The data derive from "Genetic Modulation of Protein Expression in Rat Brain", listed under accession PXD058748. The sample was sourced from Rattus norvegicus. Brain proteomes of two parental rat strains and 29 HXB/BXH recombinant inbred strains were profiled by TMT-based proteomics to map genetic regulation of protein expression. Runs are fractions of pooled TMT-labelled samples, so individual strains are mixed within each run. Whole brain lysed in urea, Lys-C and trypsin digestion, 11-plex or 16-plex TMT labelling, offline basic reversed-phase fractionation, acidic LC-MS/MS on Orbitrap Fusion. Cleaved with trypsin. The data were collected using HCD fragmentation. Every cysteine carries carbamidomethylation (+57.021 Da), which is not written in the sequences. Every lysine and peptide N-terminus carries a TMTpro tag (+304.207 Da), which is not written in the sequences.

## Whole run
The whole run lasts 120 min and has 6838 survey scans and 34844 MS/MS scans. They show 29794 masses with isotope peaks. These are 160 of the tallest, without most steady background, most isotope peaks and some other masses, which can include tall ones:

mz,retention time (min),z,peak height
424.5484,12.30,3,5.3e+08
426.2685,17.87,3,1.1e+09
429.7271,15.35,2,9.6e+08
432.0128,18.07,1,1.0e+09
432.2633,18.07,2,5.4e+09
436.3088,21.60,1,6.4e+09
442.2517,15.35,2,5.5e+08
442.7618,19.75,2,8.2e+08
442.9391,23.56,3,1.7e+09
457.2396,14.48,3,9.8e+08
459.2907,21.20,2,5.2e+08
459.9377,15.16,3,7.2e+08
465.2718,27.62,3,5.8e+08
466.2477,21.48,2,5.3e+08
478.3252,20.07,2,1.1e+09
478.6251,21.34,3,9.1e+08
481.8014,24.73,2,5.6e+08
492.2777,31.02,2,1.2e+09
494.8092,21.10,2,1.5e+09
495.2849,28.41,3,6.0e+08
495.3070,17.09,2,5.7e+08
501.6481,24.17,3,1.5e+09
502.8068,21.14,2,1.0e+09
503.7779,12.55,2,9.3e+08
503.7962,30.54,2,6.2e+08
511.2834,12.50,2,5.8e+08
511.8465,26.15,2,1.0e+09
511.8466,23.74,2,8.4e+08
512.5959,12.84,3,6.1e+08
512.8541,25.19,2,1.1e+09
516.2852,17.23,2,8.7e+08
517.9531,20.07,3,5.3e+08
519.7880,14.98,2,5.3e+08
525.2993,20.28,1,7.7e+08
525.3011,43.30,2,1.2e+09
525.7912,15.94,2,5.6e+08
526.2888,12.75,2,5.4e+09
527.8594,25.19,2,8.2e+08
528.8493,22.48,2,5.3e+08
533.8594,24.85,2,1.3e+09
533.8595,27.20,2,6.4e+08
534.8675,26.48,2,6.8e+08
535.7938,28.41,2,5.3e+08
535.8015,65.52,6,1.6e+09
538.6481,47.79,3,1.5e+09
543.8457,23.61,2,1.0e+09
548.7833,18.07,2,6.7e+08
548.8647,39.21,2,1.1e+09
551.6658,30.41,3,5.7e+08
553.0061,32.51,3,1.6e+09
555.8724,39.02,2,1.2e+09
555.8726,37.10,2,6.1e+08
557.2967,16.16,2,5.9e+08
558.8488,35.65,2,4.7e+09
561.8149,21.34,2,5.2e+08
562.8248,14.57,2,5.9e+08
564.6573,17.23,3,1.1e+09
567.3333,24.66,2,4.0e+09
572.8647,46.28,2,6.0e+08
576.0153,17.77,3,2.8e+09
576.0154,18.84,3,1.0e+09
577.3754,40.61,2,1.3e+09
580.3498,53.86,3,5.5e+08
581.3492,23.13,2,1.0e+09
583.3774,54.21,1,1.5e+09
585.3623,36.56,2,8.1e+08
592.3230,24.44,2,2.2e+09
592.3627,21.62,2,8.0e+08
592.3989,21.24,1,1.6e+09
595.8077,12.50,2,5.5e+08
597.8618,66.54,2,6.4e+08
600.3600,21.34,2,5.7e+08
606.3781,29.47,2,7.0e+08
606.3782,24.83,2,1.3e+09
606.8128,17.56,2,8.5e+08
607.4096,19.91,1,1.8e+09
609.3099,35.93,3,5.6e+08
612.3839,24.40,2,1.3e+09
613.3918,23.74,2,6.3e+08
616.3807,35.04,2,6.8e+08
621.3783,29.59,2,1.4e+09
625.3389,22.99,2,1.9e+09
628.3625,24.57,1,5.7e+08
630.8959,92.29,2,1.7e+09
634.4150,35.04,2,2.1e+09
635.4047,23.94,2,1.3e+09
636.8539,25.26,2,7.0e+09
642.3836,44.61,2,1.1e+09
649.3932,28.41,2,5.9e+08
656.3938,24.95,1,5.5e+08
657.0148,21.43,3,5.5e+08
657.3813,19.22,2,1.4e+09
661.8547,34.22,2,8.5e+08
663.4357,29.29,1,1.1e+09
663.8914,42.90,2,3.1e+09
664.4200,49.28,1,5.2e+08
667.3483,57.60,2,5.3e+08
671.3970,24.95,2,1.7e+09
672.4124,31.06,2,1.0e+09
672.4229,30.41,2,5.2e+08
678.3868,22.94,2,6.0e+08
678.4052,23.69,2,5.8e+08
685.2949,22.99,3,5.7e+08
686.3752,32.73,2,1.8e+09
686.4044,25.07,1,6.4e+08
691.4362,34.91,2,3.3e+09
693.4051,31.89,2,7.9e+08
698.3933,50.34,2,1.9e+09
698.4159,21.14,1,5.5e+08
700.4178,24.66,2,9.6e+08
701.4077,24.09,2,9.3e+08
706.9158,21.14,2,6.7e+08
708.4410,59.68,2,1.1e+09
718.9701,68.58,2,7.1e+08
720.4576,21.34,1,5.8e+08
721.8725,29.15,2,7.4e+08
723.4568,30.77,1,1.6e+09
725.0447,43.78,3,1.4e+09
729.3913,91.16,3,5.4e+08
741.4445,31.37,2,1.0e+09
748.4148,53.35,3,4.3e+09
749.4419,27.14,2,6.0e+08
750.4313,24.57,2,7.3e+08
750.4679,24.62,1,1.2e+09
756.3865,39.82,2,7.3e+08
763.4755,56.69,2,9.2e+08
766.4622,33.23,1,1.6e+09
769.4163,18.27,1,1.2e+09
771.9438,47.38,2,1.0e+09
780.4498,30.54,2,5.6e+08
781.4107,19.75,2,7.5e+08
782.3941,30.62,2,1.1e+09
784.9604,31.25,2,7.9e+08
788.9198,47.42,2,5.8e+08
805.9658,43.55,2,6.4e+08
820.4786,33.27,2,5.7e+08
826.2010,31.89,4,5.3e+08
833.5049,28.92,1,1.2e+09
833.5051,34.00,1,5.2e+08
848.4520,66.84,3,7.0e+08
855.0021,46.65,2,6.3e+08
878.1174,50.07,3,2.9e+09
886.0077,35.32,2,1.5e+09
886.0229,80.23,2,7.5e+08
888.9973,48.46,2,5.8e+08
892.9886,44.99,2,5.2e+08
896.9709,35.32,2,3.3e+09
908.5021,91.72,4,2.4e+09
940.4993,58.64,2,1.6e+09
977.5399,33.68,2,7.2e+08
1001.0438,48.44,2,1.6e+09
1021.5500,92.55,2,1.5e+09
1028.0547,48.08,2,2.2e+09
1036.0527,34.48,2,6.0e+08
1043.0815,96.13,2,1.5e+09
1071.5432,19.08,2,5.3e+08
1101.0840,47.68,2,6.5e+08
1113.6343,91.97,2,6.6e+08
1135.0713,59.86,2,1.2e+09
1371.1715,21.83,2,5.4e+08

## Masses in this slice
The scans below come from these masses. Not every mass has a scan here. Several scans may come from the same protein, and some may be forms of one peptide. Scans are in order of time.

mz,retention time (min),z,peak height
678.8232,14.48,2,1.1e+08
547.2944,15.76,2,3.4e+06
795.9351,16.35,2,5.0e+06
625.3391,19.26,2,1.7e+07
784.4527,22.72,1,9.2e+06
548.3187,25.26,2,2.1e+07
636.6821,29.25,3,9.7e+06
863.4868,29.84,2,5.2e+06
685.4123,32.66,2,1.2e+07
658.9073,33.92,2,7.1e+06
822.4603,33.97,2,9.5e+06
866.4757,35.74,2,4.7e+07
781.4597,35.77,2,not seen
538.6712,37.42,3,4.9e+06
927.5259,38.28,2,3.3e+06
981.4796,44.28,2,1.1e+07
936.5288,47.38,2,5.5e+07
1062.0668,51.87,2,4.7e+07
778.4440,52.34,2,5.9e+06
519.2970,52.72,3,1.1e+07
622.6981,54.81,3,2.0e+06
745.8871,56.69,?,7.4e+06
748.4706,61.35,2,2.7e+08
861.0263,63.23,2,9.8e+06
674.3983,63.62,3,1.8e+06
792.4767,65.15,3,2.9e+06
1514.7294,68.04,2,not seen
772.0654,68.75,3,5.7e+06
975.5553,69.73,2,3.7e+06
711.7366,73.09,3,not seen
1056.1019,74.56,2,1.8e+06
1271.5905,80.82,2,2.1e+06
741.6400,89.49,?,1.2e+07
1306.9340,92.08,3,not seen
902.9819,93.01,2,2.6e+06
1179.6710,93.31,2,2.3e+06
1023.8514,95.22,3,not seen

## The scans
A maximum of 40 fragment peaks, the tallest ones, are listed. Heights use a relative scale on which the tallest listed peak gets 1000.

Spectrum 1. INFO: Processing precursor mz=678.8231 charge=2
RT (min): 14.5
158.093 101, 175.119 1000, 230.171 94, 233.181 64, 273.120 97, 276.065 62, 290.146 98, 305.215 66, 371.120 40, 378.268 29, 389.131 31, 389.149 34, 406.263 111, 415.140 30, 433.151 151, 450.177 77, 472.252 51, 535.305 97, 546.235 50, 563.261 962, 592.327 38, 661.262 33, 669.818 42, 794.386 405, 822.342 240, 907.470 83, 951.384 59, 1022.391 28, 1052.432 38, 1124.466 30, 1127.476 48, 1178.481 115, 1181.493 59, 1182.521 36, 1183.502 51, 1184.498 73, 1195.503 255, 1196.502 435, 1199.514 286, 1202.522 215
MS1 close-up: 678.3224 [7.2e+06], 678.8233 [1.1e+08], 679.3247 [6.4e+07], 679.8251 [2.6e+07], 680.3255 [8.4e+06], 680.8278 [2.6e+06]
Matches:
#1 TEGSDLCDR (0.99)
Source protein: Dolichyl-diphosphooligosaccharide--protein glycosyltransferase subunit 1 (Rpn1, P07153)
Assigned peaks:
m/z 158.093: y1-NH3
m/z 175.119: y1
m/z 273.120: y2-NH3
m/z 276.065: internal CD
m/z 290.146: y2
m/z 305.215: whole tag
m/z 378.268: a1
m/z 389.131: internal EGSD
m/z 389.149: internal DLC
m/z 406.263: b1
m/z 433.151: y3-NH3
m/z 450.177: y3
m/z 535.305: b2
m/z 546.235: y4-NH3
m/z 563.261: y4
m/z 592.327: b3
m/z 661.262: y5-NH3
m/z 669.818: prec-H2O^2+
m/z 794.386: b5
m/z 822.342: y7
m/z 907.470: b6
m/z 951.384: y8
m/z 1182.521: b8

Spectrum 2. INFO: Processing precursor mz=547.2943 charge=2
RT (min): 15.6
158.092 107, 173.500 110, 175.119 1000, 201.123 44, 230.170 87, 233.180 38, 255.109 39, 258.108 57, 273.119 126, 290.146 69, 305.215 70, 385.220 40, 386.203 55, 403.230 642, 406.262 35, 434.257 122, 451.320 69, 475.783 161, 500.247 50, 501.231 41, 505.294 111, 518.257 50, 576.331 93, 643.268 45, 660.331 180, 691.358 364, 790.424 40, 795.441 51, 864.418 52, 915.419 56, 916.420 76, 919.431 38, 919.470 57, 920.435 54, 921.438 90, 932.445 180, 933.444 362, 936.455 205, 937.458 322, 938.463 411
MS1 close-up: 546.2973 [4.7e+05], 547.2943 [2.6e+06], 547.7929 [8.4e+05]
Matches:
#1 EAADLDR (0.99)
Source protein: Laminin subunit gamma-1 (Lamc1, F1MAA7)
Assigned peaks:
m/z 158.092: y1-NH3
m/z 175.119: y1
m/z 258.108: internal AAD
m/z 273.119: y2-NH3
m/z 290.146: y2
m/z 305.215: whole tag
m/z 385.220: y3-H2O
m/z 386.203: y3-NH3
m/z 403.230: y3
m/z 406.262: a1
m/z 434.257: b1
m/z 500.247: y4-H2O
m/z 501.231: y4-NH3
m/z 505.294: b2
m/z 518.257: y4
m/z 576.331: b3
m/z 660.331: y6
m/z 691.358: b4
m/z 919.470: b6

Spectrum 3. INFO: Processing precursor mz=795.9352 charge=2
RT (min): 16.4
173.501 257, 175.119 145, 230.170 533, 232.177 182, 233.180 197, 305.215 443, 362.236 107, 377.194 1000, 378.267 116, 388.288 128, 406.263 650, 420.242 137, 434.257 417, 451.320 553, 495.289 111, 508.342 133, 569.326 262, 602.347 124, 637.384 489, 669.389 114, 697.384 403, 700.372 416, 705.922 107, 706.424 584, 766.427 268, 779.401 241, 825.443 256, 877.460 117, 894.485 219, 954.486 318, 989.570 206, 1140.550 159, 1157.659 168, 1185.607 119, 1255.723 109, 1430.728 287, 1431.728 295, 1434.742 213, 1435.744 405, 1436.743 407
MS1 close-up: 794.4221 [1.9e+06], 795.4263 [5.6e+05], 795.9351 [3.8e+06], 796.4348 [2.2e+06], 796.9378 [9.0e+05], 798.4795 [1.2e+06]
Matches:
#1 TYQQEGEK (0.99)
Source protein: PNMA family member 2 (Pnma2, D4A068)
Assigned peaks:
m/z 305.215: whole tag
m/z 378.267: a1
m/z 406.263: b1
m/z 451.320: y1
m/z 569.326: b2
m/z 637.384: y3
m/z 669.389: a3
m/z 697.384: b3
m/z 766.427: y4
m/z 825.443: b4
m/z 877.460: y5-NH3
m/z 894.485: y5
m/z 954.486: b5
m/z 1140.550: b7
m/z 1185.607: y7

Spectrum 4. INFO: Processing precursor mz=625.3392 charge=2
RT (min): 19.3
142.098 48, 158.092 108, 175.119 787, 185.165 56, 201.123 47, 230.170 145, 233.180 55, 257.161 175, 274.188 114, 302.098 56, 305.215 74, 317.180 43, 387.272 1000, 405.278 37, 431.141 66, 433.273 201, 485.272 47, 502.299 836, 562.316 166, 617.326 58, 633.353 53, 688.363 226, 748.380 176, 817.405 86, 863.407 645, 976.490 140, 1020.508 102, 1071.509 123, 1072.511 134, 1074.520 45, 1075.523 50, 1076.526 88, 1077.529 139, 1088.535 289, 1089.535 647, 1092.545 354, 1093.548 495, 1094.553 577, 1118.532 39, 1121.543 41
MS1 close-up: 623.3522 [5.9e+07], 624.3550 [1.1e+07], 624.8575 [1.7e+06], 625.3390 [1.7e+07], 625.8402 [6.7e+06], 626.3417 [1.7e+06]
Matches:
#1 QEADDIVR (0.99)
Source protein: Laminin subunit gamma-1 (Lamc1, F1MAA7)
Assigned peaks:
m/z 158.092: y1-NH3
m/z 175.119: y1
m/z 257.161: y2-NH3
m/z 274.188: y2
m/z 302.098: internal ADD
m/z 305.215: whole tag
m/z 387.272: y3
m/z 405.278: a1
m/z 431.141: internal EADD
m/z 433.273: b1
m/z 485.272: y4-NH3
m/z 502.299: y4
m/z 562.316: b2
m/z 617.326: y5
m/z 633.353: b3
m/z 688.363: y6
m/z 748.380: b4
m/z 817.405: y7
m/z 863.407: b5
m/z 976.490: b6

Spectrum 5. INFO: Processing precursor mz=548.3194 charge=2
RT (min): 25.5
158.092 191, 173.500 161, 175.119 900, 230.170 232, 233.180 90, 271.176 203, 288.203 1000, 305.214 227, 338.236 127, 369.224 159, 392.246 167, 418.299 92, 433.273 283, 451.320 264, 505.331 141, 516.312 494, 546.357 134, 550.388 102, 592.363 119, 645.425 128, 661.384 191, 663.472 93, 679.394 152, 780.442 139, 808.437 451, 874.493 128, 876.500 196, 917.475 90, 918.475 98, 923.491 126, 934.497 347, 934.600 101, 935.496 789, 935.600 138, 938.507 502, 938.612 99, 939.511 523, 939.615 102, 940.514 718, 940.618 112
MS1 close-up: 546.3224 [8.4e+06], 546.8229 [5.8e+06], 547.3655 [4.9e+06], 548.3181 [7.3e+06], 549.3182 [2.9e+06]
Matches:
#1 SLSSELR (0.99)
Source protein: Trafficking protein particle complex subunit 8 (Trappc8, F1M9W9)
Assigned peaks:
m/z 158.092: y1-NH3
m/z 175.119: y1
m/z 271.176: y2-NH3
m/z 288.203: y2
m/z 305.214: whole tag
m/z 392.246: b1
m/z 505.331: b2
m/z 592.363: b3
m/z 661.384: b4-H2O
m/z 679.394: b4
m/z 780.442: a5
m/z 808.437: b5

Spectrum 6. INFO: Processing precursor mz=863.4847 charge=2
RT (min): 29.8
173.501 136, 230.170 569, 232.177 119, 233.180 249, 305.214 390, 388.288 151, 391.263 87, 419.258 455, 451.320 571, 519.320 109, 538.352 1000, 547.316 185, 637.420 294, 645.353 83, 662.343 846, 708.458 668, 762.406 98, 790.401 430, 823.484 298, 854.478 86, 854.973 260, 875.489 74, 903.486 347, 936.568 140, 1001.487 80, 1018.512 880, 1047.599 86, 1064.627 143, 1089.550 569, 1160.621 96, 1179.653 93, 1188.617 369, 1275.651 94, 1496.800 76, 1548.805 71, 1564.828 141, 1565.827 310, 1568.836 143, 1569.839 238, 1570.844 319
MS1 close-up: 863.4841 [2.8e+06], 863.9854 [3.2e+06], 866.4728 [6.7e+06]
Matches:
#1 NQDRPCLSK (0.90)
Source protein: Ceramide synthase 4 (Cers4, A0ABK0LSK3)
Assigned peaks:
m/z 305.214: whole tag
m/z 391.263: a1
m/z 419.258: b1
m/z 451.320: y1
m/z 519.320: a2
m/z 538.352: y2
m/z 547.316: b2
m/z 645.353: y8-H2O^2+
m/z 662.343: b3
m/z 854.478: prec-H2O^2+
m/z 854.973: prec-NH3^2+
m/z 1047.599: y6-NH3
m/z 1064.627: y6
m/z 1160.621: a7
m/z 1179.653: y7
m/z 1188.617: b7
m/z 1275.651: b8

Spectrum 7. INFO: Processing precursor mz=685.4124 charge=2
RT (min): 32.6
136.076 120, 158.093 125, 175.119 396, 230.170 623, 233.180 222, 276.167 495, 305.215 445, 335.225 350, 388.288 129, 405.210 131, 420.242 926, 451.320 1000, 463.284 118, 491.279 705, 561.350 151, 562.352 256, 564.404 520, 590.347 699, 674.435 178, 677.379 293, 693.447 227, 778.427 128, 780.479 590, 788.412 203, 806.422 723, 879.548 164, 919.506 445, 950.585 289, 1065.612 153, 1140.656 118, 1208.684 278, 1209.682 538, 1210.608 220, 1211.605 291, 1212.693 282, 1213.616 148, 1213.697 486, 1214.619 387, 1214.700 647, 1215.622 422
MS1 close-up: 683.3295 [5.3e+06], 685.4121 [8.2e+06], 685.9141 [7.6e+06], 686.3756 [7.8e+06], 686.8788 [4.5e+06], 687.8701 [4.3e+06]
Matches:
#1 EGVSLEK (0.25)
#2 EGVSELK (0.10)
#3 DALSDLK (0.05)
Source protein: Cholecystokinin (Cck, A0ABK0LUS3), if the peptide is right
Assigned peaks, assuming the first:
m/z 305.215: whole tag
m/z 451.320: y1
m/z 463.284: a2
m/z 491.279: b2
m/z 562.352: a3
m/z 590.347: b3
m/z 677.379: b4
m/z 693.447: y3
m/z 780.479: y4
m/z 879.548: y5
m/z 919.506: b6

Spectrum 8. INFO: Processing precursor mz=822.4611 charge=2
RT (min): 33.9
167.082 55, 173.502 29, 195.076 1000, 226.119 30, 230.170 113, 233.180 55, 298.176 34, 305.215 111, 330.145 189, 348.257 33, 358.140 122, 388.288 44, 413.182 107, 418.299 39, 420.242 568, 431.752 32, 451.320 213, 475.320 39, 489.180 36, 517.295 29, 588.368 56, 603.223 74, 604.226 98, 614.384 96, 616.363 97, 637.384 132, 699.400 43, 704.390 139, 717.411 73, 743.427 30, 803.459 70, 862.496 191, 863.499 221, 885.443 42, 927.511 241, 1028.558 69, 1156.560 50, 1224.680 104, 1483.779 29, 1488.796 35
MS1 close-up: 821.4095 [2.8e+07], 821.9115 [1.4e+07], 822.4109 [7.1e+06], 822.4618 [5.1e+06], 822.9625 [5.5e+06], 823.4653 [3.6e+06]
Matches:
#1 DPVTPSEYK (0.99)
Source protein: Phosphatidylinositol transfer protein, membrane-associated 2 (Pitpnm2, A0A8I6AUE0)
Assigned peaks:
m/z 298.176: internal PVT
m/z 305.215: whole tag
m/z 420.242: b1
m/z 451.320: y1
m/z 517.295: b2
m/z 588.368: a3
m/z 614.384: y2
m/z 616.363: b3
m/z 699.400: b4-H2O
m/z 717.411: b4
m/z 743.427: y3
m/z 927.511: y5
m/z 1028.558: y6
m/z 1224.680: y8

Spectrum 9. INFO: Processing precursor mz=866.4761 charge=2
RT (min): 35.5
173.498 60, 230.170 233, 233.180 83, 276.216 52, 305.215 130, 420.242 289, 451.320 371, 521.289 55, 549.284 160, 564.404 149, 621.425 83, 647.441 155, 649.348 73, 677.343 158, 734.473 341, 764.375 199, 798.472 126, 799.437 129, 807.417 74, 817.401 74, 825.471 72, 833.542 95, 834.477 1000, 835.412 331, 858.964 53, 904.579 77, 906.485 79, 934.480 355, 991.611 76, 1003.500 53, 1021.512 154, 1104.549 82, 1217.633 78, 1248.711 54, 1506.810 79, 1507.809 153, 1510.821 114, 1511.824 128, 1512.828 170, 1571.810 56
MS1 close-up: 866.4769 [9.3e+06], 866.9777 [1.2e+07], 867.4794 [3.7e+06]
Matches:
#1 DEQSAVSM(+15.99)LK (0.99)
Source protein: Spectrin beta chain (Sptbn1, A6JQC5)
Assigned peaks:
m/z 305.215: whole tag
m/z 420.242: b1
m/z 451.320: y1
m/z 521.289: a2
m/z 549.284: b2
m/z 564.404: y2
m/z 647.441: y3-CH4SO
m/z 649.348: a3
m/z 677.343: b3
m/z 734.473: y4-CH4SO
m/z 764.375: b4
m/z 798.472: y4
m/z 807.417: a5
m/z 817.401: b5-H2O
m/z 833.542: y5-CH4SO
m/z 834.477: prec-CH4SO^2+
m/z 835.412: b5
m/z 904.579: y6-CH4SO
m/z 906.485: a6
m/z 934.480: b6
m/z 991.611: y7-CH4SO
m/z 1003.500: b7-H2O
m/z 1021.512: b7
m/z 1104.549: b8-CH4SO
m/z 1217.633: b9-CH4SO
m/z 1248.711: y9-CH4SO

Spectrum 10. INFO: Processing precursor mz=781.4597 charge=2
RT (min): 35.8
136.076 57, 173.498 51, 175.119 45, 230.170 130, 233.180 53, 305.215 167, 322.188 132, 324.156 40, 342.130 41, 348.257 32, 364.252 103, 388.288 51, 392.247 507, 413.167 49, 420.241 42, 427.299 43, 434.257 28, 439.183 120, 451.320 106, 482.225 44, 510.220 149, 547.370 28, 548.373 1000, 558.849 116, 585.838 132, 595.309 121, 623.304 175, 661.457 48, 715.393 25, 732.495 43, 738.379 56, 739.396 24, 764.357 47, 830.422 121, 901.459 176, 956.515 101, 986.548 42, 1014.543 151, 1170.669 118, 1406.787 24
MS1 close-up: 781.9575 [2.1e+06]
Matches:
#1 SPPEDAIPK (0.99)
Source protein: Regulator of chromosome condensation 1 (Rcc1, A0A8I5ZU07)
Assigned peaks:
m/z 305.215: whole tag
m/z 324.156: internal PPE
m/z 342.130: internal PED
m/z 364.252: a1
m/z 392.247: b1
m/z 413.167: internal PEDA
m/z 439.183: internal PPED
m/z 451.320: y1
m/z 510.220: internal PPEDA
m/z 548.373: y2
m/z 585.838: y8^2+
m/z 623.304: internal PPEDAI
m/z 661.457: y3
m/z 715.393: b4
m/z 732.495: y4
m/z 830.422: b5
m/z 901.459: b6
m/z 986.548: a7
m/z 1014.543: b7
m/z 1170.669: y8

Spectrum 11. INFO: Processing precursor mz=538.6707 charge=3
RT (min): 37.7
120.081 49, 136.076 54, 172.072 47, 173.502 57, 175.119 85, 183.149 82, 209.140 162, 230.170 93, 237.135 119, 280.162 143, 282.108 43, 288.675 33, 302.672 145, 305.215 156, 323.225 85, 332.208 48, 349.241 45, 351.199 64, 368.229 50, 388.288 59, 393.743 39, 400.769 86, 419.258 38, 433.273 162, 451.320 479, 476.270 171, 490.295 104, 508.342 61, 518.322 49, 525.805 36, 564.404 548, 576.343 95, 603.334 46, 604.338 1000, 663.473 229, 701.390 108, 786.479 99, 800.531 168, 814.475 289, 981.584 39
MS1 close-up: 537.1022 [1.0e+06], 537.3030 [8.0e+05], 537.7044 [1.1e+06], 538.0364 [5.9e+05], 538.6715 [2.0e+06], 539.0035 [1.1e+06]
Matches:
#1 QGNPIHVLK (0.99)
Source protein: Angio-associated, migratory cell protein (Aamp, G3V7V2)
Assigned peaks:
m/z 172.072: internal GN
m/z 209.140: internal HV-CO
m/z 237.135: internal HV
m/z 305.215: whole tag
m/z 400.769: y4^2+
m/z 433.273: b1
m/z 451.320: y1
m/z 476.270: b6^2+
m/z 490.295: b2
m/z 525.805: b7^2+
m/z 564.404: y2
m/z 576.343: a3
m/z 604.338: b3
m/z 663.473: y3
m/z 701.390: b4
m/z 786.479: a5
m/z 800.531: y4
m/z 814.475: b5

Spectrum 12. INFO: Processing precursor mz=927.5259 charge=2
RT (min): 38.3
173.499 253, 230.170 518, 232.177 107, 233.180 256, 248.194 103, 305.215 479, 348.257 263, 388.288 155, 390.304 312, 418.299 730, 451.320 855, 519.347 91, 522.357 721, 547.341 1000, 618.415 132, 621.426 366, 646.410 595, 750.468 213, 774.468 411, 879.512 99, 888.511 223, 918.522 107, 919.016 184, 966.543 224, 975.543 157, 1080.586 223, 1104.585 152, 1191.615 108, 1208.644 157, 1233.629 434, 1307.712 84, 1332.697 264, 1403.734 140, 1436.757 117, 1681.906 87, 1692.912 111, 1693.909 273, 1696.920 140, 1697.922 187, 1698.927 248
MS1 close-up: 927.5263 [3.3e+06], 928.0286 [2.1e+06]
Matches:
#1 LEVQNSEEVAK (0.99)
Source protein: AT hook containing transcription factor 1 (Ahctf1, A0A0G2K160)
Assigned peaks:
m/z 305.215: whole tag
m/z 390.304: a1
m/z 418.299: b1
m/z 451.320: y1
m/z 519.347: a2
m/z 522.357: y2
m/z 547.341: b2
m/z 618.415: a3
m/z 621.426: y3
m/z 646.410: b3
m/z 750.468: y4
m/z 774.468: b4
m/z 879.512: y5
m/z 888.511: b5
m/z 918.522: prec-H2O^2+
m/z 919.016: prec-NH3^2+
m/z 966.543: y6
m/z 975.543: b6
m/z 1080.586: y7
m/z 1104.585: b7
m/z 1191.615: y8-NH3
m/z 1208.644: y8
m/z 1233.629: b8
m/z 1307.712: y9
m/z 1332.697: b9
m/z 1403.734: b10
m/z 1436.757: y10

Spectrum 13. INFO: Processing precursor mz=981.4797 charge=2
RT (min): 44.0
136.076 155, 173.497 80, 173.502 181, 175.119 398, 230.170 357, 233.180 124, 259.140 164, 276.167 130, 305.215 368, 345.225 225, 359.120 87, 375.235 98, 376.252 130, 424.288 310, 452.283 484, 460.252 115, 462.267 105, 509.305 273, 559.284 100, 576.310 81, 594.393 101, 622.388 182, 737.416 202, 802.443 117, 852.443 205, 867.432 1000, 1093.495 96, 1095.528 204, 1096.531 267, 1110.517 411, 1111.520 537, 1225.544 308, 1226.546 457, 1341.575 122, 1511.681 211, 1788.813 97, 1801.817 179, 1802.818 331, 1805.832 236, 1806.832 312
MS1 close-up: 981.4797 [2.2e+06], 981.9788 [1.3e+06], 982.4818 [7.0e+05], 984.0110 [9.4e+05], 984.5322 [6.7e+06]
Matches:
#1 FGIDDQDYQNSVTR (0.99)
Source protein: Phosphatidylinositol 5-phosphate 4-kinase type-2 beta (Pip4k2b, O88377)
Assigned peaks:
m/z 136.076: Imm-Y
m/z 175.119: y1
m/z 259.140: y2-NH3
m/z 276.167: y2
m/z 305.215: whole tag
m/z 359.120: internal DDQ
m/z 375.235: y3
m/z 424.288: a1
m/z 452.283: b1
m/z 462.267: y4
m/z 509.305: b2
m/z 559.284: y5-NH3
m/z 576.310: y5
m/z 594.393: a3
m/z 622.388: b3
m/z 737.416: b4
m/z 852.443: b5
m/z 867.432: y7
m/z 1093.495: y9-NH3
m/z 1095.528: b7
m/z 1096.531: b7 isotope
m/z 1110.517: y9
m/z 1111.520: y9 isotope
m/z 1225.544: y10
m/z 1226.546: y10 isotope

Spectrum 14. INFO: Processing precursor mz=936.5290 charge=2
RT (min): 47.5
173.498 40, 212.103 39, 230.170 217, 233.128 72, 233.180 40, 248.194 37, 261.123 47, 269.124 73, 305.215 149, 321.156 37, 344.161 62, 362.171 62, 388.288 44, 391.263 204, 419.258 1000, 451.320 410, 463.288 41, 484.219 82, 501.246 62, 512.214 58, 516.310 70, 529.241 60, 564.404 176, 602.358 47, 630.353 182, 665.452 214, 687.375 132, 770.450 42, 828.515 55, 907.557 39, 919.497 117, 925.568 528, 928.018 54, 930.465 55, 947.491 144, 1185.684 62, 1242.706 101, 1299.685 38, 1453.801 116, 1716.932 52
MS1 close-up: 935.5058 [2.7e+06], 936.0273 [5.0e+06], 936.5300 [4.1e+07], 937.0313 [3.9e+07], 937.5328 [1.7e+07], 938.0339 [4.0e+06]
Matches:
#1 NPNGPYPYTLK (0.99)
Source protein: Heterogeneous nuclear ribonucleoprotein L (Hnrnpl, F1LQ48)
Assigned peaks:
m/z 212.103: internal PN
m/z 233.128: internal PY-CO
m/z 261.123: internal PY
m/z 269.124: internal PNG
m/z 305.215: whole tag
m/z 344.161: internal PYT-H2O
m/z 362.171: internal PYT
m/z 391.263: a1
m/z 419.258: b1
m/z 451.320: y1
m/z 463.288: y5^2+
m/z 516.310: b2
m/z 529.241: internal PNGPY
m/z 564.404: y2
m/z 602.358: a3
m/z 630.353: b3
m/z 665.452: y3
m/z 687.375: b4
m/z 828.515: y4
m/z 907.557: y5-H2O
m/z 919.497: a6
m/z 925.568: y5
m/z 928.018: prec-NH3^2+
m/z 930.465: b6-NH3
m/z 947.491: b6
m/z 1185.684: y7
m/z 1242.706: y8
m/z 1453.801: y10

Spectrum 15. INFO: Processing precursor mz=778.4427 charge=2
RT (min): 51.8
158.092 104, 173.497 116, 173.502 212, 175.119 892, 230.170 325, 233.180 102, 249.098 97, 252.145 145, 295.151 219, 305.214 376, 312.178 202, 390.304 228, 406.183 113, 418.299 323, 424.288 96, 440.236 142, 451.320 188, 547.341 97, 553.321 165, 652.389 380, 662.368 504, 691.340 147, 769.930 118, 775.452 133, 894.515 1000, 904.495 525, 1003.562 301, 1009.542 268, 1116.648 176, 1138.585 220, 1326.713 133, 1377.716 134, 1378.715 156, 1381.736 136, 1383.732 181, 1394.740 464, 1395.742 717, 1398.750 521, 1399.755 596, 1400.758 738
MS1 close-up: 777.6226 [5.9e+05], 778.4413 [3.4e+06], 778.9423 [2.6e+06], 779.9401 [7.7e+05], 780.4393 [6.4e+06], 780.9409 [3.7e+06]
Matches:
#1 LEDLEVIQHR (0.99)
Source protein: Spectrin beta chain (Sptbn1, A6JQC5)
Assigned peaks:
m/z 158.092: y1-NH3
m/z 175.119: y1
m/z 295.151: y2-NH3
m/z 305.214: whole tag
m/z 312.178: y2
m/z 390.304: a1
m/z 418.299: b1
m/z 440.236: y3
m/z 547.341: b2
m/z 553.321: y4
m/z 652.389: y5
m/z 662.368: b3
m/z 769.930: prec-NH3^2+
m/z 775.452: b4
m/z 894.515: y7
m/z 904.495: b5
m/z 1003.562: b6
m/z 1009.542: y8
m/z 1116.648: b7
m/z 1138.585: y9

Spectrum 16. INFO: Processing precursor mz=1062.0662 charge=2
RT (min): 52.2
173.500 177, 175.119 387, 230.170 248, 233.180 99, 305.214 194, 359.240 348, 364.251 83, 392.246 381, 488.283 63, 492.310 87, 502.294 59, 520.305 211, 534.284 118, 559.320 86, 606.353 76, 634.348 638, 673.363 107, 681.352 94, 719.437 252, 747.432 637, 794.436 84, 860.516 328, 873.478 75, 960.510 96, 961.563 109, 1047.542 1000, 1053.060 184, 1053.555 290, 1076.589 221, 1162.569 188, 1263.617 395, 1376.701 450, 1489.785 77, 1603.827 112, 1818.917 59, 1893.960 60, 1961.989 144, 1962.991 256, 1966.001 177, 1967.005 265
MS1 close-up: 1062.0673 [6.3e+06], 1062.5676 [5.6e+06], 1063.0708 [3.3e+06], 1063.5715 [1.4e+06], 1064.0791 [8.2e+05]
Matches:
#1 SQNIITDSSSLNAEAIR (0.99)
Source protein: Spectrin beta chain (Sptbn1, A6JQC5)
Assigned peaks:
m/z 175.119: y1
m/z 305.214: whole tag
m/z 359.240: y3
m/z 364.251: a1
m/z 392.246: b1
m/z 488.283: y4
m/z 492.310: a2
m/z 502.294: b2-H2O
m/z 520.305: b2
m/z 559.320: y5
m/z 606.353: a3
m/z 634.348: b3
m/z 673.363: y6
m/z 719.437: a4
m/z 747.432: b4
m/z 860.516: b5
m/z 873.478: y8
m/z 960.510: y9
m/z 961.563: b6
m/z 1047.542: y10
m/z 1053.060: prec-H2O^2+
m/z 1053.555: prec-NH3^2+
m/z 1076.589: b7
m/z 1162.569: y11
m/z 1263.617: y12
m/z 1376.701: y13
m/z 1489.785: y14
m/z 1603.827: y15
m/z 1818.917: b15-NH3

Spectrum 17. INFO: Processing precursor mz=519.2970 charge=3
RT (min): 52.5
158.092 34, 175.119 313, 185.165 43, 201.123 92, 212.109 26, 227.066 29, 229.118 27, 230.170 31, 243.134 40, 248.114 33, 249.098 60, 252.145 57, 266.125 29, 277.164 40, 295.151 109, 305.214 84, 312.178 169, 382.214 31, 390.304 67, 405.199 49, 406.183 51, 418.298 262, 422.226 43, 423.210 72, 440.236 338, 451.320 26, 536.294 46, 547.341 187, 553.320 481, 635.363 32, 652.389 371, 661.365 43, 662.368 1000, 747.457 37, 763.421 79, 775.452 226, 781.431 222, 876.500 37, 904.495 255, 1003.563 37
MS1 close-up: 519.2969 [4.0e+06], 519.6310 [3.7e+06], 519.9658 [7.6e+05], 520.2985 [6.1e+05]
Same neutral mass as scan 15, at another charge. The peaks in common include scan 15's b4, b5, b6, y1, y2, y3, y4 and y5.
Matches:
#1 LEDLEVIQHR (0.99)
Source protein: Spectrin beta chain (Sptbn1, A6JQC5)
Assigned peaks:
m/z 158.092: y1-NH3
m/z 175.119: y1
m/z 201.123: internal DL-CO
m/z 212.109: y3-NH3^2+
m/z 229.118: internal DL
m/z 243.134: internal LE
m/z 266.125: internal QH
m/z 277.164: y4^2+
m/z 295.151: y2-NH3
m/z 305.214: whole tag
m/z 312.178: y2
m/z 382.214: y6-H2O^2+
m/z 390.304: a1
m/z 418.298: b1
m/z 422.226: y3-H2O
m/z 423.210: y3-NH3
m/z 440.236: y3
m/z 536.294: y4-NH3
m/z 547.341: b2
m/z 553.320: y4
m/z 635.363: y5-NH3
m/z 652.389: y5
m/z 662.368: b3
m/z 747.457: a4
m/z 763.421: y6-H2O
m/z 775.452: b4
m/z 781.431: y6
m/z 876.500: y7-H2O
m/z 904.495: b5
m/z 1003.563: b6

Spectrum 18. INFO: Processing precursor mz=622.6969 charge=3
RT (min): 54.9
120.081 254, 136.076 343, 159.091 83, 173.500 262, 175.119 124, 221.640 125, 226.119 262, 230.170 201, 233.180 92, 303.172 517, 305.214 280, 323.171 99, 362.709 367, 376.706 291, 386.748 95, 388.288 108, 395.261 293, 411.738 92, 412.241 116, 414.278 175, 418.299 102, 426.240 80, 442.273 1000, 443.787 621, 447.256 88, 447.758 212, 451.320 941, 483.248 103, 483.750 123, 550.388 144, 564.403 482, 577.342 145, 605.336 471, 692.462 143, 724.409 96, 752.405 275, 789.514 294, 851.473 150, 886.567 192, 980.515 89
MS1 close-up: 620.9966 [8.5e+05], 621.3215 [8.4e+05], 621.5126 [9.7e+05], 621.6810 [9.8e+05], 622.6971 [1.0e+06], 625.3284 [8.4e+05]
Matches:
#1 HYFVEPPQLK (0.99)
Source protein: Membrane-bound glycerophospholipid O-acyltransferase 2 (Mboat2, Q3T1J2)
Assigned peaks:
m/z 120.081: Imm-F
m/z 136.076: Imm-Y
m/z 221.640: b1^2+
m/z 226.119: internal PQ
m/z 303.172: b2^2+
m/z 305.214: whole tag
m/z 323.171: internal PPQ
m/z 376.706: b3^2+
m/z 386.748: y4-NH3^2+
m/z 395.261: y4^2+
m/z 414.278: a1
m/z 426.240: b4^2+
m/z 442.273: b1
m/z 443.787: y5^2+
m/z 451.320: y1
m/z 564.403: y2
m/z 577.342: a2
m/z 605.336: b2
m/z 692.462: y3
m/z 724.409: a3
m/z 752.405: b3
m/z 789.514: y4
m/z 851.473: b4
m/z 886.567: y5
m/z 980.515: b5

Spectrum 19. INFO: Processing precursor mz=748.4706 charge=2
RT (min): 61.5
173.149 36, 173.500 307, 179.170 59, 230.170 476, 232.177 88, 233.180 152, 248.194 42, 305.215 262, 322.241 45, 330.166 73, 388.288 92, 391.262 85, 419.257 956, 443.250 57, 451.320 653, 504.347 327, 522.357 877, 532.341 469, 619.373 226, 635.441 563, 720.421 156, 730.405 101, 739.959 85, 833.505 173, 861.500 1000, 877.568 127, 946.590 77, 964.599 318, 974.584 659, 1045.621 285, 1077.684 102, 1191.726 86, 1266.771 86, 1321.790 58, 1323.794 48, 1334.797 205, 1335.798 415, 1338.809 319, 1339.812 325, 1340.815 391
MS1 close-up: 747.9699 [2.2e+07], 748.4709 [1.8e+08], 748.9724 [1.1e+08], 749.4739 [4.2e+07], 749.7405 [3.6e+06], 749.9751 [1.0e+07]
Matches:
#1 NISEIIAK (0.80)
Source protein: V-type proton ATPase subunit C 1 (Atp6v1c1, Q5FVI6), if the peptide is right
Assigned peaks:
m/z 305.215: whole tag
m/z 330.166: internal ISE
m/z 391.262: a1
m/z 419.257: b1
m/z 443.250: internal ISEI
m/z 451.320: y1
m/z 504.347: a2
m/z 522.357: y2
m/z 532.341: b2
m/z 619.373: b3
m/z 635.441: y3
m/z 730.405: b4-H2O
m/z 739.959: prec-NH3^2+
m/z 833.505: a5
m/z 861.500: b5
m/z 877.568: y5
m/z 946.590: y6-H2O
m/z 964.599: y6
m/z 974.584: b6
m/z 1045.621: b7
m/z 1077.684: y7

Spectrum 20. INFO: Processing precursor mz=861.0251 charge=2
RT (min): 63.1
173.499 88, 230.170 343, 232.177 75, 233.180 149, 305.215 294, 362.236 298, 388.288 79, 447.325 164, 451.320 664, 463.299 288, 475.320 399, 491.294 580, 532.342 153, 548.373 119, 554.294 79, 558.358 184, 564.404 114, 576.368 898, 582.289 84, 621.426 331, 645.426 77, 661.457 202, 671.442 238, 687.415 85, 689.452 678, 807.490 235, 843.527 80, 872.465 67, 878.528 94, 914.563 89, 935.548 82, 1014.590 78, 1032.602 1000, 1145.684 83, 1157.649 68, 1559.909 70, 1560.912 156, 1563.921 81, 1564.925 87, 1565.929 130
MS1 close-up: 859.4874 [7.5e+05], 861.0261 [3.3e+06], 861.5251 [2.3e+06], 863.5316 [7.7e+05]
Matches:
#1 GLTLPGAGEGIK (0.99)
Source protein: Sodium- and chloride-dependent taurine transporter (Slc6a6, P31643)
Assigned peaks:
m/z 305.215: whole tag
m/z 362.236: b1
m/z 447.325: a2
m/z 451.320: y1
m/z 475.320: b2
m/z 548.373: a3
m/z 558.358: b3-H2O
m/z 564.404: y2
m/z 576.368: b3
m/z 621.426: y3
m/z 661.457: a4
m/z 671.442: b4-H2O
m/z 689.452: b4
m/z 807.490: y5
m/z 843.527: b6
m/z 878.528: y6
m/z 914.563: b7
m/z 935.548: y7
m/z 1014.590: y8-H2O
m/z 1032.602: y8
m/z 1145.684: y9
m/z 1157.649: b10

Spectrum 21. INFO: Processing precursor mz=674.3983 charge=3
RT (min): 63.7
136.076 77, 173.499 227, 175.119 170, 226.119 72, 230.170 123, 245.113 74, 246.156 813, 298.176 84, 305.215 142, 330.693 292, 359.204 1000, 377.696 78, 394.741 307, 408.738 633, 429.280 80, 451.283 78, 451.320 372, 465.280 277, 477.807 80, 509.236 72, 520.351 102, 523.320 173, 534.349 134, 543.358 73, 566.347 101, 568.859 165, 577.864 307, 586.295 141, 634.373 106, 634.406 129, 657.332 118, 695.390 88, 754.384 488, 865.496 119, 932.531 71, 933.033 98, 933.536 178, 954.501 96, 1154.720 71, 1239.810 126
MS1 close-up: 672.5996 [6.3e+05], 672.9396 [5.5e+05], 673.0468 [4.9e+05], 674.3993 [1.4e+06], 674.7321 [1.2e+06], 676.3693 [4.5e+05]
Matches:
#1 RVPLSPLSLPAGPADAR (0.99)
Source protein: CREB-regulated transcription coactivator 2 (Crtc2, Q3LRZ1)
Assigned peaks:
m/z 175.119: y1
m/z 226.119: internal PAG
m/z 246.156: y2
m/z 298.176: internal PLS
m/z 305.215: whole tag
m/z 377.696: y8^2+
m/z 429.280: b5^2+
m/z 477.807: b6^2+
m/z 509.236: internal PAGPAD
m/z 534.349: b7^2+
m/z 543.358: b2-NH3
m/z 568.859: b8-H2O^2+
m/z 577.864: b8^2+
m/z 586.295: y6
m/z 634.406: b9^2+
m/z 657.332: y7
m/z 754.384: y8
m/z 954.501: y10
m/z 1154.720: b8

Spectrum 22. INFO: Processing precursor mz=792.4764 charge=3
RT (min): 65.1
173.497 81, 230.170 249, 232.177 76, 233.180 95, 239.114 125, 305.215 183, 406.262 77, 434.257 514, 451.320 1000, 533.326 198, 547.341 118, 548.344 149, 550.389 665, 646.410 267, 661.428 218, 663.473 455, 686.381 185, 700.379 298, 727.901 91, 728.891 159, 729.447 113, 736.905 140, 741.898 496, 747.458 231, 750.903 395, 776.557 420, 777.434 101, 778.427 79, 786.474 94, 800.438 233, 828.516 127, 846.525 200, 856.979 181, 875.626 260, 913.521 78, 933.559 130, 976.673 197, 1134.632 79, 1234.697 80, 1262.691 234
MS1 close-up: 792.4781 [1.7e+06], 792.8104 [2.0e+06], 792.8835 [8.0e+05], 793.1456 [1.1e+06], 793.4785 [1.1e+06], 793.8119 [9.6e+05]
Matches:
#1 EVLTVSSGGQHTVLLVK (0.99)
Source protein: Regulator of chromosome condensation 1 (Rcc1, A0A8I5ZU07)
Assigned peaks:
m/z 239.114: internal HT
m/z 305.215: whole tag
m/z 406.262: a1
m/z 434.257: b1
m/z 451.320: y1
m/z 533.326: b2
m/z 550.389: y2
m/z 646.410: b3
m/z 663.473: y3
m/z 700.379: b11^2+
m/z 729.447: b4-H2O
m/z 741.898: b12-H2O^2+
m/z 747.458: b4
m/z 750.903: b12^2+
m/z 776.557: y4
m/z 786.474: prec-H2O^3+
m/z 800.438: b13^2+
m/z 828.516: b5-H2O
m/z 846.525: b5
m/z 856.979: b14^2+
m/z 875.626: y5
m/z 913.521: b15^2+
m/z 933.559: b6
m/z 976.673: y6
m/z 1134.632: b9
m/z 1234.697: a10
m/z 1262.691: b10

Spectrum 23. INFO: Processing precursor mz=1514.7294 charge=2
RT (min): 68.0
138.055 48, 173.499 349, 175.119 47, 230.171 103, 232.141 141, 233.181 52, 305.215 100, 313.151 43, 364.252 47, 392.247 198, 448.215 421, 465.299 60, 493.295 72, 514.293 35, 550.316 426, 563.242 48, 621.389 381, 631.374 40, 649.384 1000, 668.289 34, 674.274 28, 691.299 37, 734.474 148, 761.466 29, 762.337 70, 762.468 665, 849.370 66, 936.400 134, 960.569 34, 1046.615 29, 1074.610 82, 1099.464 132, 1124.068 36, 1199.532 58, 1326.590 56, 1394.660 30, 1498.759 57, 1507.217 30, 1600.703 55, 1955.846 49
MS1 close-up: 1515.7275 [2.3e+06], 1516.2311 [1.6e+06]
Matches:
#1 STGVLPTNPEESWQVYSSAQDSEGR (0.99)
Source protein: Noelin (Olfm1, Q62609)
Assigned peaks:
m/z 175.119: y1
m/z 232.141: y2
m/z 305.215: whole tag
m/z 313.151: internal PTN
m/z 364.252: a1
m/z 392.247: b1
m/z 448.215: y4
m/z 465.299: a2
m/z 493.295: b2
m/z 550.316: b3
m/z 563.242: y5
m/z 621.389: a4
m/z 631.374: b4-H2O
m/z 649.384: b4
m/z 668.289: internal PTNPEE
m/z 674.274: y6-NH3
m/z 691.299: y6
m/z 734.474: a5
m/z 762.337: y7
m/z 762.468: b5
m/z 849.370: y8
m/z 936.400: y9
m/z 960.569: b7
m/z 1046.615: a8
m/z 1074.610: b8
m/z 1099.464: y10
m/z 1326.590: y12
m/z 1498.759: b12-H2O

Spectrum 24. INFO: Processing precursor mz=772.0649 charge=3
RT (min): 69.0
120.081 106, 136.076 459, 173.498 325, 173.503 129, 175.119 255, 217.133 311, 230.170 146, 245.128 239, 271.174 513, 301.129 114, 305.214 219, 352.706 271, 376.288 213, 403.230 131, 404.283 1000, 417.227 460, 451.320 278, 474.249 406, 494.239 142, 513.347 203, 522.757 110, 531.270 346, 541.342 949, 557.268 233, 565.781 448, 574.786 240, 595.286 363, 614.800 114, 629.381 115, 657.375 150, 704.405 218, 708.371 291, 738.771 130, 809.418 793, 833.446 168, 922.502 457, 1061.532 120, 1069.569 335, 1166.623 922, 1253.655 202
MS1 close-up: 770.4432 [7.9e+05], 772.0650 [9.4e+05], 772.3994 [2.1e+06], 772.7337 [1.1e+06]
Matches:
#1 VHYENNSPFLTITSMTR (0.99)
Source protein: Dolichyl-diphosphooligosaccharide--protein glycosyltransferase subunit 1 (Rpn1, P07153)
Assigned peaks:
m/z 120.081: Imm-F
m/z 136.076: Imm-Y
m/z 175.119: y1
m/z 217.133: internal PF-CO
m/z 245.128: internal PF
m/z 271.174: b2^2+
m/z 301.129: internal HY
m/z 305.214: whole tag
m/z 352.706: b3^2+
m/z 376.288: a1
m/z 404.283: b1
m/z 417.227: b4^2+
m/z 474.249: b5^2+
m/z 494.239: y4
m/z 513.347: a2
m/z 522.757: b6-NH3^2+
m/z 531.270: b6^2+
m/z 541.342: b2
m/z 565.781: b7-H2O^2+
m/z 574.786: b7^2+
m/z 595.286: y5
m/z 614.800: b8-NH3^2+
m/z 704.405: b3
m/z 708.371: y6
m/z 809.418: y7
m/z 833.446: b4
m/z 922.502: y8
m/z 1061.532: b6
m/z 1069.569: y9
m/z 1166.623: y10
m/z 1253.655: y11

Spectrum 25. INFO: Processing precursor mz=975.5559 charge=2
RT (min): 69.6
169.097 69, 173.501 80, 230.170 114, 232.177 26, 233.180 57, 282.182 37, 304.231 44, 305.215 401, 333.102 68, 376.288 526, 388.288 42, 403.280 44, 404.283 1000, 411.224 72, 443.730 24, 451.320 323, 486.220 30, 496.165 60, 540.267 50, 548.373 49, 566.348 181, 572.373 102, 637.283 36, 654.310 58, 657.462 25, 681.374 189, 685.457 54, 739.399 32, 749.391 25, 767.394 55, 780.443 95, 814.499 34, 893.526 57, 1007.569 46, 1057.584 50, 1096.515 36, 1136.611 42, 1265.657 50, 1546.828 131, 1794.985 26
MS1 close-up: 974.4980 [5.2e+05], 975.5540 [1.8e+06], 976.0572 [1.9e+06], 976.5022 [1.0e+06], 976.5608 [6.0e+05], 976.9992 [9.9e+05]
Matches:
#1 VPAIEENLVDDK (0.99)
Source protein: CREB-regulated transcription coactivator 2 (Crtc2, Q3LRZ1)
Assigned peaks:
m/z 169.097: internal PA
m/z 282.182: internal PAI
m/z 305.215: whole tag
m/z 376.288: a1
m/z 404.283: b1
m/z 411.224: internal PAIE
m/z 451.320: y1
m/z 486.220: internal IEEN
m/z 540.267: internal PAIEE
m/z 566.348: y2
m/z 572.373: b3
m/z 654.310: internal PAIEEN
m/z 657.462: a4
m/z 681.374: y3
m/z 685.457: b4
m/z 780.443: y4
m/z 814.499: b5
m/z 893.526: y5
m/z 1007.569: y6
m/z 1057.584: b7
m/z 1136.611: y7
m/z 1265.657: y8
m/z 1546.828: y11

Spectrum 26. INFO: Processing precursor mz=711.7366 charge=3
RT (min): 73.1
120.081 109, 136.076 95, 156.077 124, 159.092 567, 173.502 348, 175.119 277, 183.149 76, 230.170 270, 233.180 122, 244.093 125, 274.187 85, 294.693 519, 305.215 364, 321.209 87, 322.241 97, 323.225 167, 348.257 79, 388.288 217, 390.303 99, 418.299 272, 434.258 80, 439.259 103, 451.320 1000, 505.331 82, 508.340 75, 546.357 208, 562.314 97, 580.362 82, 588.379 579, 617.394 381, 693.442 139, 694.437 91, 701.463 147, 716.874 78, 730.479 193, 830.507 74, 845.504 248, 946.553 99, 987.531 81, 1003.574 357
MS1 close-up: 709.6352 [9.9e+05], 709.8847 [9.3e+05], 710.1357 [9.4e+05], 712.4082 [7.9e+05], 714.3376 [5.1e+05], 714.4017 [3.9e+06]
Matches:
#1 LQALDTGWNELHK (0.99)
Source protein: Spectrin beta chain (Sptbn1, A6JQC5)
Assigned peaks:
m/z 159.092: Imm-W
m/z 244.093: internal NE
m/z 294.693: y2^2+
m/z 305.215: whole tag
m/z 390.303: a1
m/z 418.299: b1
m/z 451.320: y1
m/z 546.357: b2
m/z 588.379: y2
m/z 617.394: b3
m/z 701.463: y3
m/z 730.479: b4
m/z 830.507: y4
m/z 845.504: b5
m/z 946.553: b6
m/z 1003.574: b7

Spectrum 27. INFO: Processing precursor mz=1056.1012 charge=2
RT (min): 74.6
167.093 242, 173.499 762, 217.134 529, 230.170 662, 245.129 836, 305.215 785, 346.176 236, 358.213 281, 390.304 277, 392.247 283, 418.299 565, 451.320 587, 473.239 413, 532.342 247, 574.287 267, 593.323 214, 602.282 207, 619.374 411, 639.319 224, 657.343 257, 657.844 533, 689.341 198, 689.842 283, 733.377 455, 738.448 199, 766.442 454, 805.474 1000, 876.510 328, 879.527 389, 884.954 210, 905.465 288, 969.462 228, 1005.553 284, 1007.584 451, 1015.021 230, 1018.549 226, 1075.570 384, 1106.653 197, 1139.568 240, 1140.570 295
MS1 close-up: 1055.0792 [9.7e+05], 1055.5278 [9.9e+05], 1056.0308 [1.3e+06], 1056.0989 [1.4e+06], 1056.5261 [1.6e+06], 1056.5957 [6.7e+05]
Matches:
#1 LNSFIQVEAPEQK (0.99)
Source protein: Adenomatous polyposis coli protein (Apc, P70478)
Assigned peaks:
m/z 305.215: whole tag
m/z 390.304: a1
m/z 418.299: b1
m/z 451.320: y1
m/z 532.342: b2
m/z 619.374: b3
m/z 738.448: a4
m/z 766.442: b4
m/z 805.474: y4
m/z 876.510: y5
m/z 879.527: b5
m/z 1005.553: y6
m/z 1007.584: b6
m/z 1106.653: b7

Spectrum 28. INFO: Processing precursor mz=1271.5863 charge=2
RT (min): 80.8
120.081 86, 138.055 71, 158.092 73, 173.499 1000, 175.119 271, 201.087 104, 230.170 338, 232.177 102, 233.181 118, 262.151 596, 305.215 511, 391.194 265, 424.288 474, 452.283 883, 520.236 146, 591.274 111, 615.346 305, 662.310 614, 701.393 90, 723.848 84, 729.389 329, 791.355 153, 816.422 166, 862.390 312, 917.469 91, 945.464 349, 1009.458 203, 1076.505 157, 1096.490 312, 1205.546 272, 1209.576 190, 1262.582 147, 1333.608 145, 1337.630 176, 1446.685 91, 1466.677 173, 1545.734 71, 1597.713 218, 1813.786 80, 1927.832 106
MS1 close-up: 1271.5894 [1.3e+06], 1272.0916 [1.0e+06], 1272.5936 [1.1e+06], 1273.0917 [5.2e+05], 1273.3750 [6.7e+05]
Matches:
#1 FYNSEMEQLSFAEAAEESR (0.99)
Source protein: Serpin family B member 9 (Serpinb9, A0A8I6A0T8)
Assigned peaks:
m/z 120.081: Imm-F
m/z 158.092: y1-NH3
m/z 175.119: y1
m/z 201.087: internal AE
m/z 262.151: y2
m/z 305.215: whole tag
m/z 391.194: y3
m/z 424.288: a1
m/z 452.283: b1
m/z 520.236: y4
m/z 591.274: y5
m/z 615.346: b2
m/z 662.310: y6
m/z 701.393: a3
m/z 729.389: b3
m/z 791.355: y7
m/z 816.422: b4
m/z 862.390: y8
m/z 917.469: a5
m/z 945.464: b5
m/z 1009.458: y9
m/z 1076.505: b6
m/z 1096.490: y10
m/z 1205.546: b7
m/z 1209.576: y11
m/z 1262.582: prec-H2O^2+
m/z 1333.608: b8
m/z 1337.630: y12
m/z 1446.685: b9
m/z 1466.677: y13
m/z 1597.713: y14
m/z 1813.786: y16
m/z 1927.832: y17

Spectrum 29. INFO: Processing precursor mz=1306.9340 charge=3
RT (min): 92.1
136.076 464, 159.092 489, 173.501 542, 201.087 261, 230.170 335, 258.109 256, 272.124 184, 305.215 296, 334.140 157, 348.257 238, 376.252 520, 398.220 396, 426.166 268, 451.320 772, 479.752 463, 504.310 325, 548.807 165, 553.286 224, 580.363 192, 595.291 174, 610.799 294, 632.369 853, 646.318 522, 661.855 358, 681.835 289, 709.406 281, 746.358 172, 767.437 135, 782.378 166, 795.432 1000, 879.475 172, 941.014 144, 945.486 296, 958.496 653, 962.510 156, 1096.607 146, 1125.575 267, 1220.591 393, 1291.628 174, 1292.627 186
Matches:
#1 AQQYYFDAAEAEAWMSEQELYM(+15.99)M(+15.99)SEEK (0.45)
#2 AQQYYFDAAEAEAWM(+15.99)SEQELYM(+15.99)MSEEK (0.25)
#3 AQQYYFDAAEAEAWM(+15.99)SEQELYMM(+15.99)SEEK (0.15)
The site of the modification is ambiguous.
Source protein: Spectrin beta chain (Sptbn1, A6JQC5)
Assigned peaks, assuming the first:
m/z 136.076: Imm-Y
m/z 159.092: Imm-W
m/z 201.087: internal AE
m/z 258.109: internal EQ
m/z 272.124: internal AAE
m/z 305.215: whole tag
m/z 334.140: internal FDA
m/z 348.257: a1
m/z 376.252: b1
m/z 426.166: internal YFD
m/z 451.320: y1
m/z 504.310: b2
m/z 580.363: y2
m/z 632.369: b3
m/z 709.406: y3
m/z 767.437: a4
m/z 795.432: b4
m/z 879.475: y5-CH4SO
m/z 958.496: b5
m/z 1220.591: b7
m/z 1291.628: b8
m/z 1292.627: b8 isotope

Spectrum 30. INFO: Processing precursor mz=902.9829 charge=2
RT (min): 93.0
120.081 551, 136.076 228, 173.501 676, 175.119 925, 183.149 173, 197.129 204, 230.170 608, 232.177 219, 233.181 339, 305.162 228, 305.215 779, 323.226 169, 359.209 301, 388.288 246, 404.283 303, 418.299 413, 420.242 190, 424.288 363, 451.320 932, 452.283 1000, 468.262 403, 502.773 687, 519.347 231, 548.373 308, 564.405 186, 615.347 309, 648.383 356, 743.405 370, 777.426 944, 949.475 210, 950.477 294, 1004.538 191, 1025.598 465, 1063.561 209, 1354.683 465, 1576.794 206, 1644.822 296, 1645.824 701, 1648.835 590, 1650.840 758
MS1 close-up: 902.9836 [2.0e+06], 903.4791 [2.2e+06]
Matches:
#1 FYQLGDEALAAFR (0.99)
Source protein: Potassium voltage-gated channel subfamily A member 6 (Kcna6, P17659)
Assigned peaks:
m/z 120.081: Imm-F
m/z 136.076: Imm-Y
m/z 175.119: y1
m/z 305.162: y2-NH3
m/z 305.215: whole tag
m/z 424.288: a1
m/z 452.283: b1
m/z 615.347: b2
m/z 648.383: y6
m/z 743.405: b3
m/z 777.426: y7
m/z 949.475: y9

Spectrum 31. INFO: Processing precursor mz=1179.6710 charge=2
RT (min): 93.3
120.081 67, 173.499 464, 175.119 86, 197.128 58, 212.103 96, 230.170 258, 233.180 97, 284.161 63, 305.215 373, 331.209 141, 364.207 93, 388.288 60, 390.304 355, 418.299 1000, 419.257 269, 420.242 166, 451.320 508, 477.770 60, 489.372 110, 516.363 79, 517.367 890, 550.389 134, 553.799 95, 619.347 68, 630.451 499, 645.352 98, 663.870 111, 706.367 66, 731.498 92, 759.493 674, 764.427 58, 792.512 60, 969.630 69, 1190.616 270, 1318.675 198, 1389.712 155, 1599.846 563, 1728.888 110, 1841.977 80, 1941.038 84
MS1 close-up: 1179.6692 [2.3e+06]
Matches:
#1 LVLEPIAGAPVSVNFSEVGR (0.90)
Source protein: Rap associating with DIL domain (Radil, A0A8I5ZWZ1)
Assigned peaks:
m/z 120.081: Imm-F
m/z 175.119: y1
m/z 197.128: internal PV
m/z 284.161: internal PVS
m/z 305.215: whole tag
m/z 331.209: y3
m/z 390.304: a1
m/z 418.299: b1
m/z 489.372: a2
m/z 517.367: b2
m/z 630.451: b3
m/z 731.498: a4
m/z 759.493: b4
m/z 969.630: b6
m/z 1190.616: y11
m/z 1318.675: y13
m/z 1389.712: y14
m/z 1599.846: y16
m/z 1728.888: y17
m/z 1841.977: y18
m/z 1941.038: y19

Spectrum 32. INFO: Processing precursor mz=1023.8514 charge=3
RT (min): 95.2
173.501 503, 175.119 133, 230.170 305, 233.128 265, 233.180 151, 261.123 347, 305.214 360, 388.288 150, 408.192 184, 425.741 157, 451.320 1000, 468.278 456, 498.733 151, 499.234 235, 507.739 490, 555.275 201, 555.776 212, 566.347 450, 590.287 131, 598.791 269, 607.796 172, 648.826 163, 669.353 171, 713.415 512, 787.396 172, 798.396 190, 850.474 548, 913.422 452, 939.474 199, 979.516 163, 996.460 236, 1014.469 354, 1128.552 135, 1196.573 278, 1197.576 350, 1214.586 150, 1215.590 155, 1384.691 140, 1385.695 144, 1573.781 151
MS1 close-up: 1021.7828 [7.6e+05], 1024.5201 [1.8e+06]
Matches:
#1 YSNEDTLSVALPYFWEHFDK (0.99)
Source protein: Elongation factor 1-gamma (Eef1g, Q68FR6)
Assigned peaks:
m/z 233.128: internal PY-CO
m/z 261.123: internal PY
m/z 305.214: whole tag
m/z 408.192: internal PYF
m/z 425.741: y4^2+
m/z 451.320: y1
m/z 468.278: b1
m/z 566.347: y2
m/z 669.353: b3
m/z 713.415: y3
m/z 798.396: b4
m/z 850.474: y4
m/z 913.422: b5
m/z 979.516: y5
m/z 996.460: b6-H2O
m/z 1014.469: b6
m/z 1196.573: b8-H2O
m/z 1197.576: b8-H2O isotope
m/z 1214.586: b8
m/z 1215.590: b8 isotope
m/z 1384.691: b10
m/z 1385.695: b10 isotope

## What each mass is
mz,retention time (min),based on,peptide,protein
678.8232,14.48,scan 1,TEGSDLCDR,Rpn1
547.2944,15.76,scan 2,EAADLDR,Lamc1
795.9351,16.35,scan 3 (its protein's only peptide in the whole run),TYQQEGEK,Pnma2 (rests on one peptide)
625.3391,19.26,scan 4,QEADDIVR,Lamc1
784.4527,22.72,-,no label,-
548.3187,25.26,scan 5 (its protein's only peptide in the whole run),SLSSELR,Trappc8 (rests on one peptide)
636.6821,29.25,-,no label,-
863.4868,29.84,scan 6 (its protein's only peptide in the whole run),NQDRPCLSK,Cers4 (rests on one peptide)
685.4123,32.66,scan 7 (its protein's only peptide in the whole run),EGVSLEK (only a guess),"Cck, if the peptide is right (rests on one peptide)"
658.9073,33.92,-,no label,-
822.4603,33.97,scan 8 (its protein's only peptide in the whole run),DPVTPSEYK,Pitpnm2 (rests on one peptide)
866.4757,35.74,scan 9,DEQSAVSM(+15.99)LK,Sptbn1
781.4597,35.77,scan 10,SPPEDAIPK,Rcc1
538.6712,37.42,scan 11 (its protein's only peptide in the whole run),QGNPIHVLK,Aamp (rests on one peptide)
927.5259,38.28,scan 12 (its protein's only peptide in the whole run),LEVQNSEEVAK,Ahctf1 (rests on one peptide)
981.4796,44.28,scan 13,FGIDDQDYQNSVTR,Pip4k2b
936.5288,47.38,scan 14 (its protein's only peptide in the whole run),NPNGPYPYTLK,Hnrnpl (rests on one peptide)
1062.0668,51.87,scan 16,SQNIITDSSSLNAEAIR,Sptbn1
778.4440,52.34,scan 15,LEDLEVIQHR,Sptbn1
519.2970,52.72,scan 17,LEDLEVIQHR,Sptbn1
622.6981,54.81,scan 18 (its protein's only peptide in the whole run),HYFVEPPQLK,Mboat2 (rests on one peptide)
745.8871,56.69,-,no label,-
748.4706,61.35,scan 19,NISEIIAK (uncertain),"Atp6v1c1, if the peptide is right"
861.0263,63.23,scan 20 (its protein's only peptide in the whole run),GLTLPGAGEGIK,Slc6a6 (rests on one peptide)
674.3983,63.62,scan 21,RVPLSPLSLPAGPADAR,Crtc2
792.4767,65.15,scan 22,EVLTVSSGGQHTVLLVK,Rcc1
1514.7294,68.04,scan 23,STGVLPTNPEESWQVYSSAQDSEGR,Olfm1
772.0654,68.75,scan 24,VHYENNSPFLTITSMTR,Rpn1
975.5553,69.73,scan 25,VPAIEENLVDDK,Crtc2
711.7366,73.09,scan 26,LQALDTGWNELHK,Sptbn1
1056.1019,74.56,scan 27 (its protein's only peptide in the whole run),LNSFIQVEAPEQK,Apc (rests on one peptide)
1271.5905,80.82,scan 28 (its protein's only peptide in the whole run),FYNSEMEQLSFAEAAEESR,Serpinb9 (rests on one peptide)
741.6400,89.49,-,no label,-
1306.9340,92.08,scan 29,AQQYYFDAAEAEAWMSEQELYM(+15.99)M(+15.99)SEEK (site uncertain),Sptbn1
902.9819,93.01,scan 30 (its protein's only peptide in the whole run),FYQLGDEALAAFR,Kcna6 (rests on one peptide)
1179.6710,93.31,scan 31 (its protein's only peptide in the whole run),LVLEPIAGAPVSVNFSEVGR,Radil (rests on one peptide)
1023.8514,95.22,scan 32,YSNEDTLSVALPYFWEHFDK,Eef1g

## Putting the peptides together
- Scans 1 and 24: 2 peptides of Dolichyl-diphosphooligosaccharide--protein glycosyltransferase subunit 1 (Rpn1, P07153). These scans cover residues 214-230 and 537-545 of its 605 residues.
- Scans 2 and 4: 2 peptides of Laminin subunit gamma-1 (Lamc1, F1MAA7). These scans cover residues 1190-1197 and 1290-1296 of its 1607 residues.
- Scans 9, 15, 16, 17, 26 and 29: 5 peptides of Spectrin beta chain (Sptbn1, A6JQC5). These scans cover residues 881-890, 1144-1156, 1548-1564, 1594-1620 and 1623-1632 of its 2363 residues.
- Scans 10 and 22: 2 peptides of Regulator of chromosome condensation 1 (Rcc1, A0A8I5ZU07). These scans cover residues 56-64 and 445-461 of its 466 residues.
- Scans 21 and 25: 2 peptides of CREB-regulated transcription coactivator 2 (Crtc2, Q3LRZ1). These scans cover residues 213-224 and 429-445 of its 691 residues.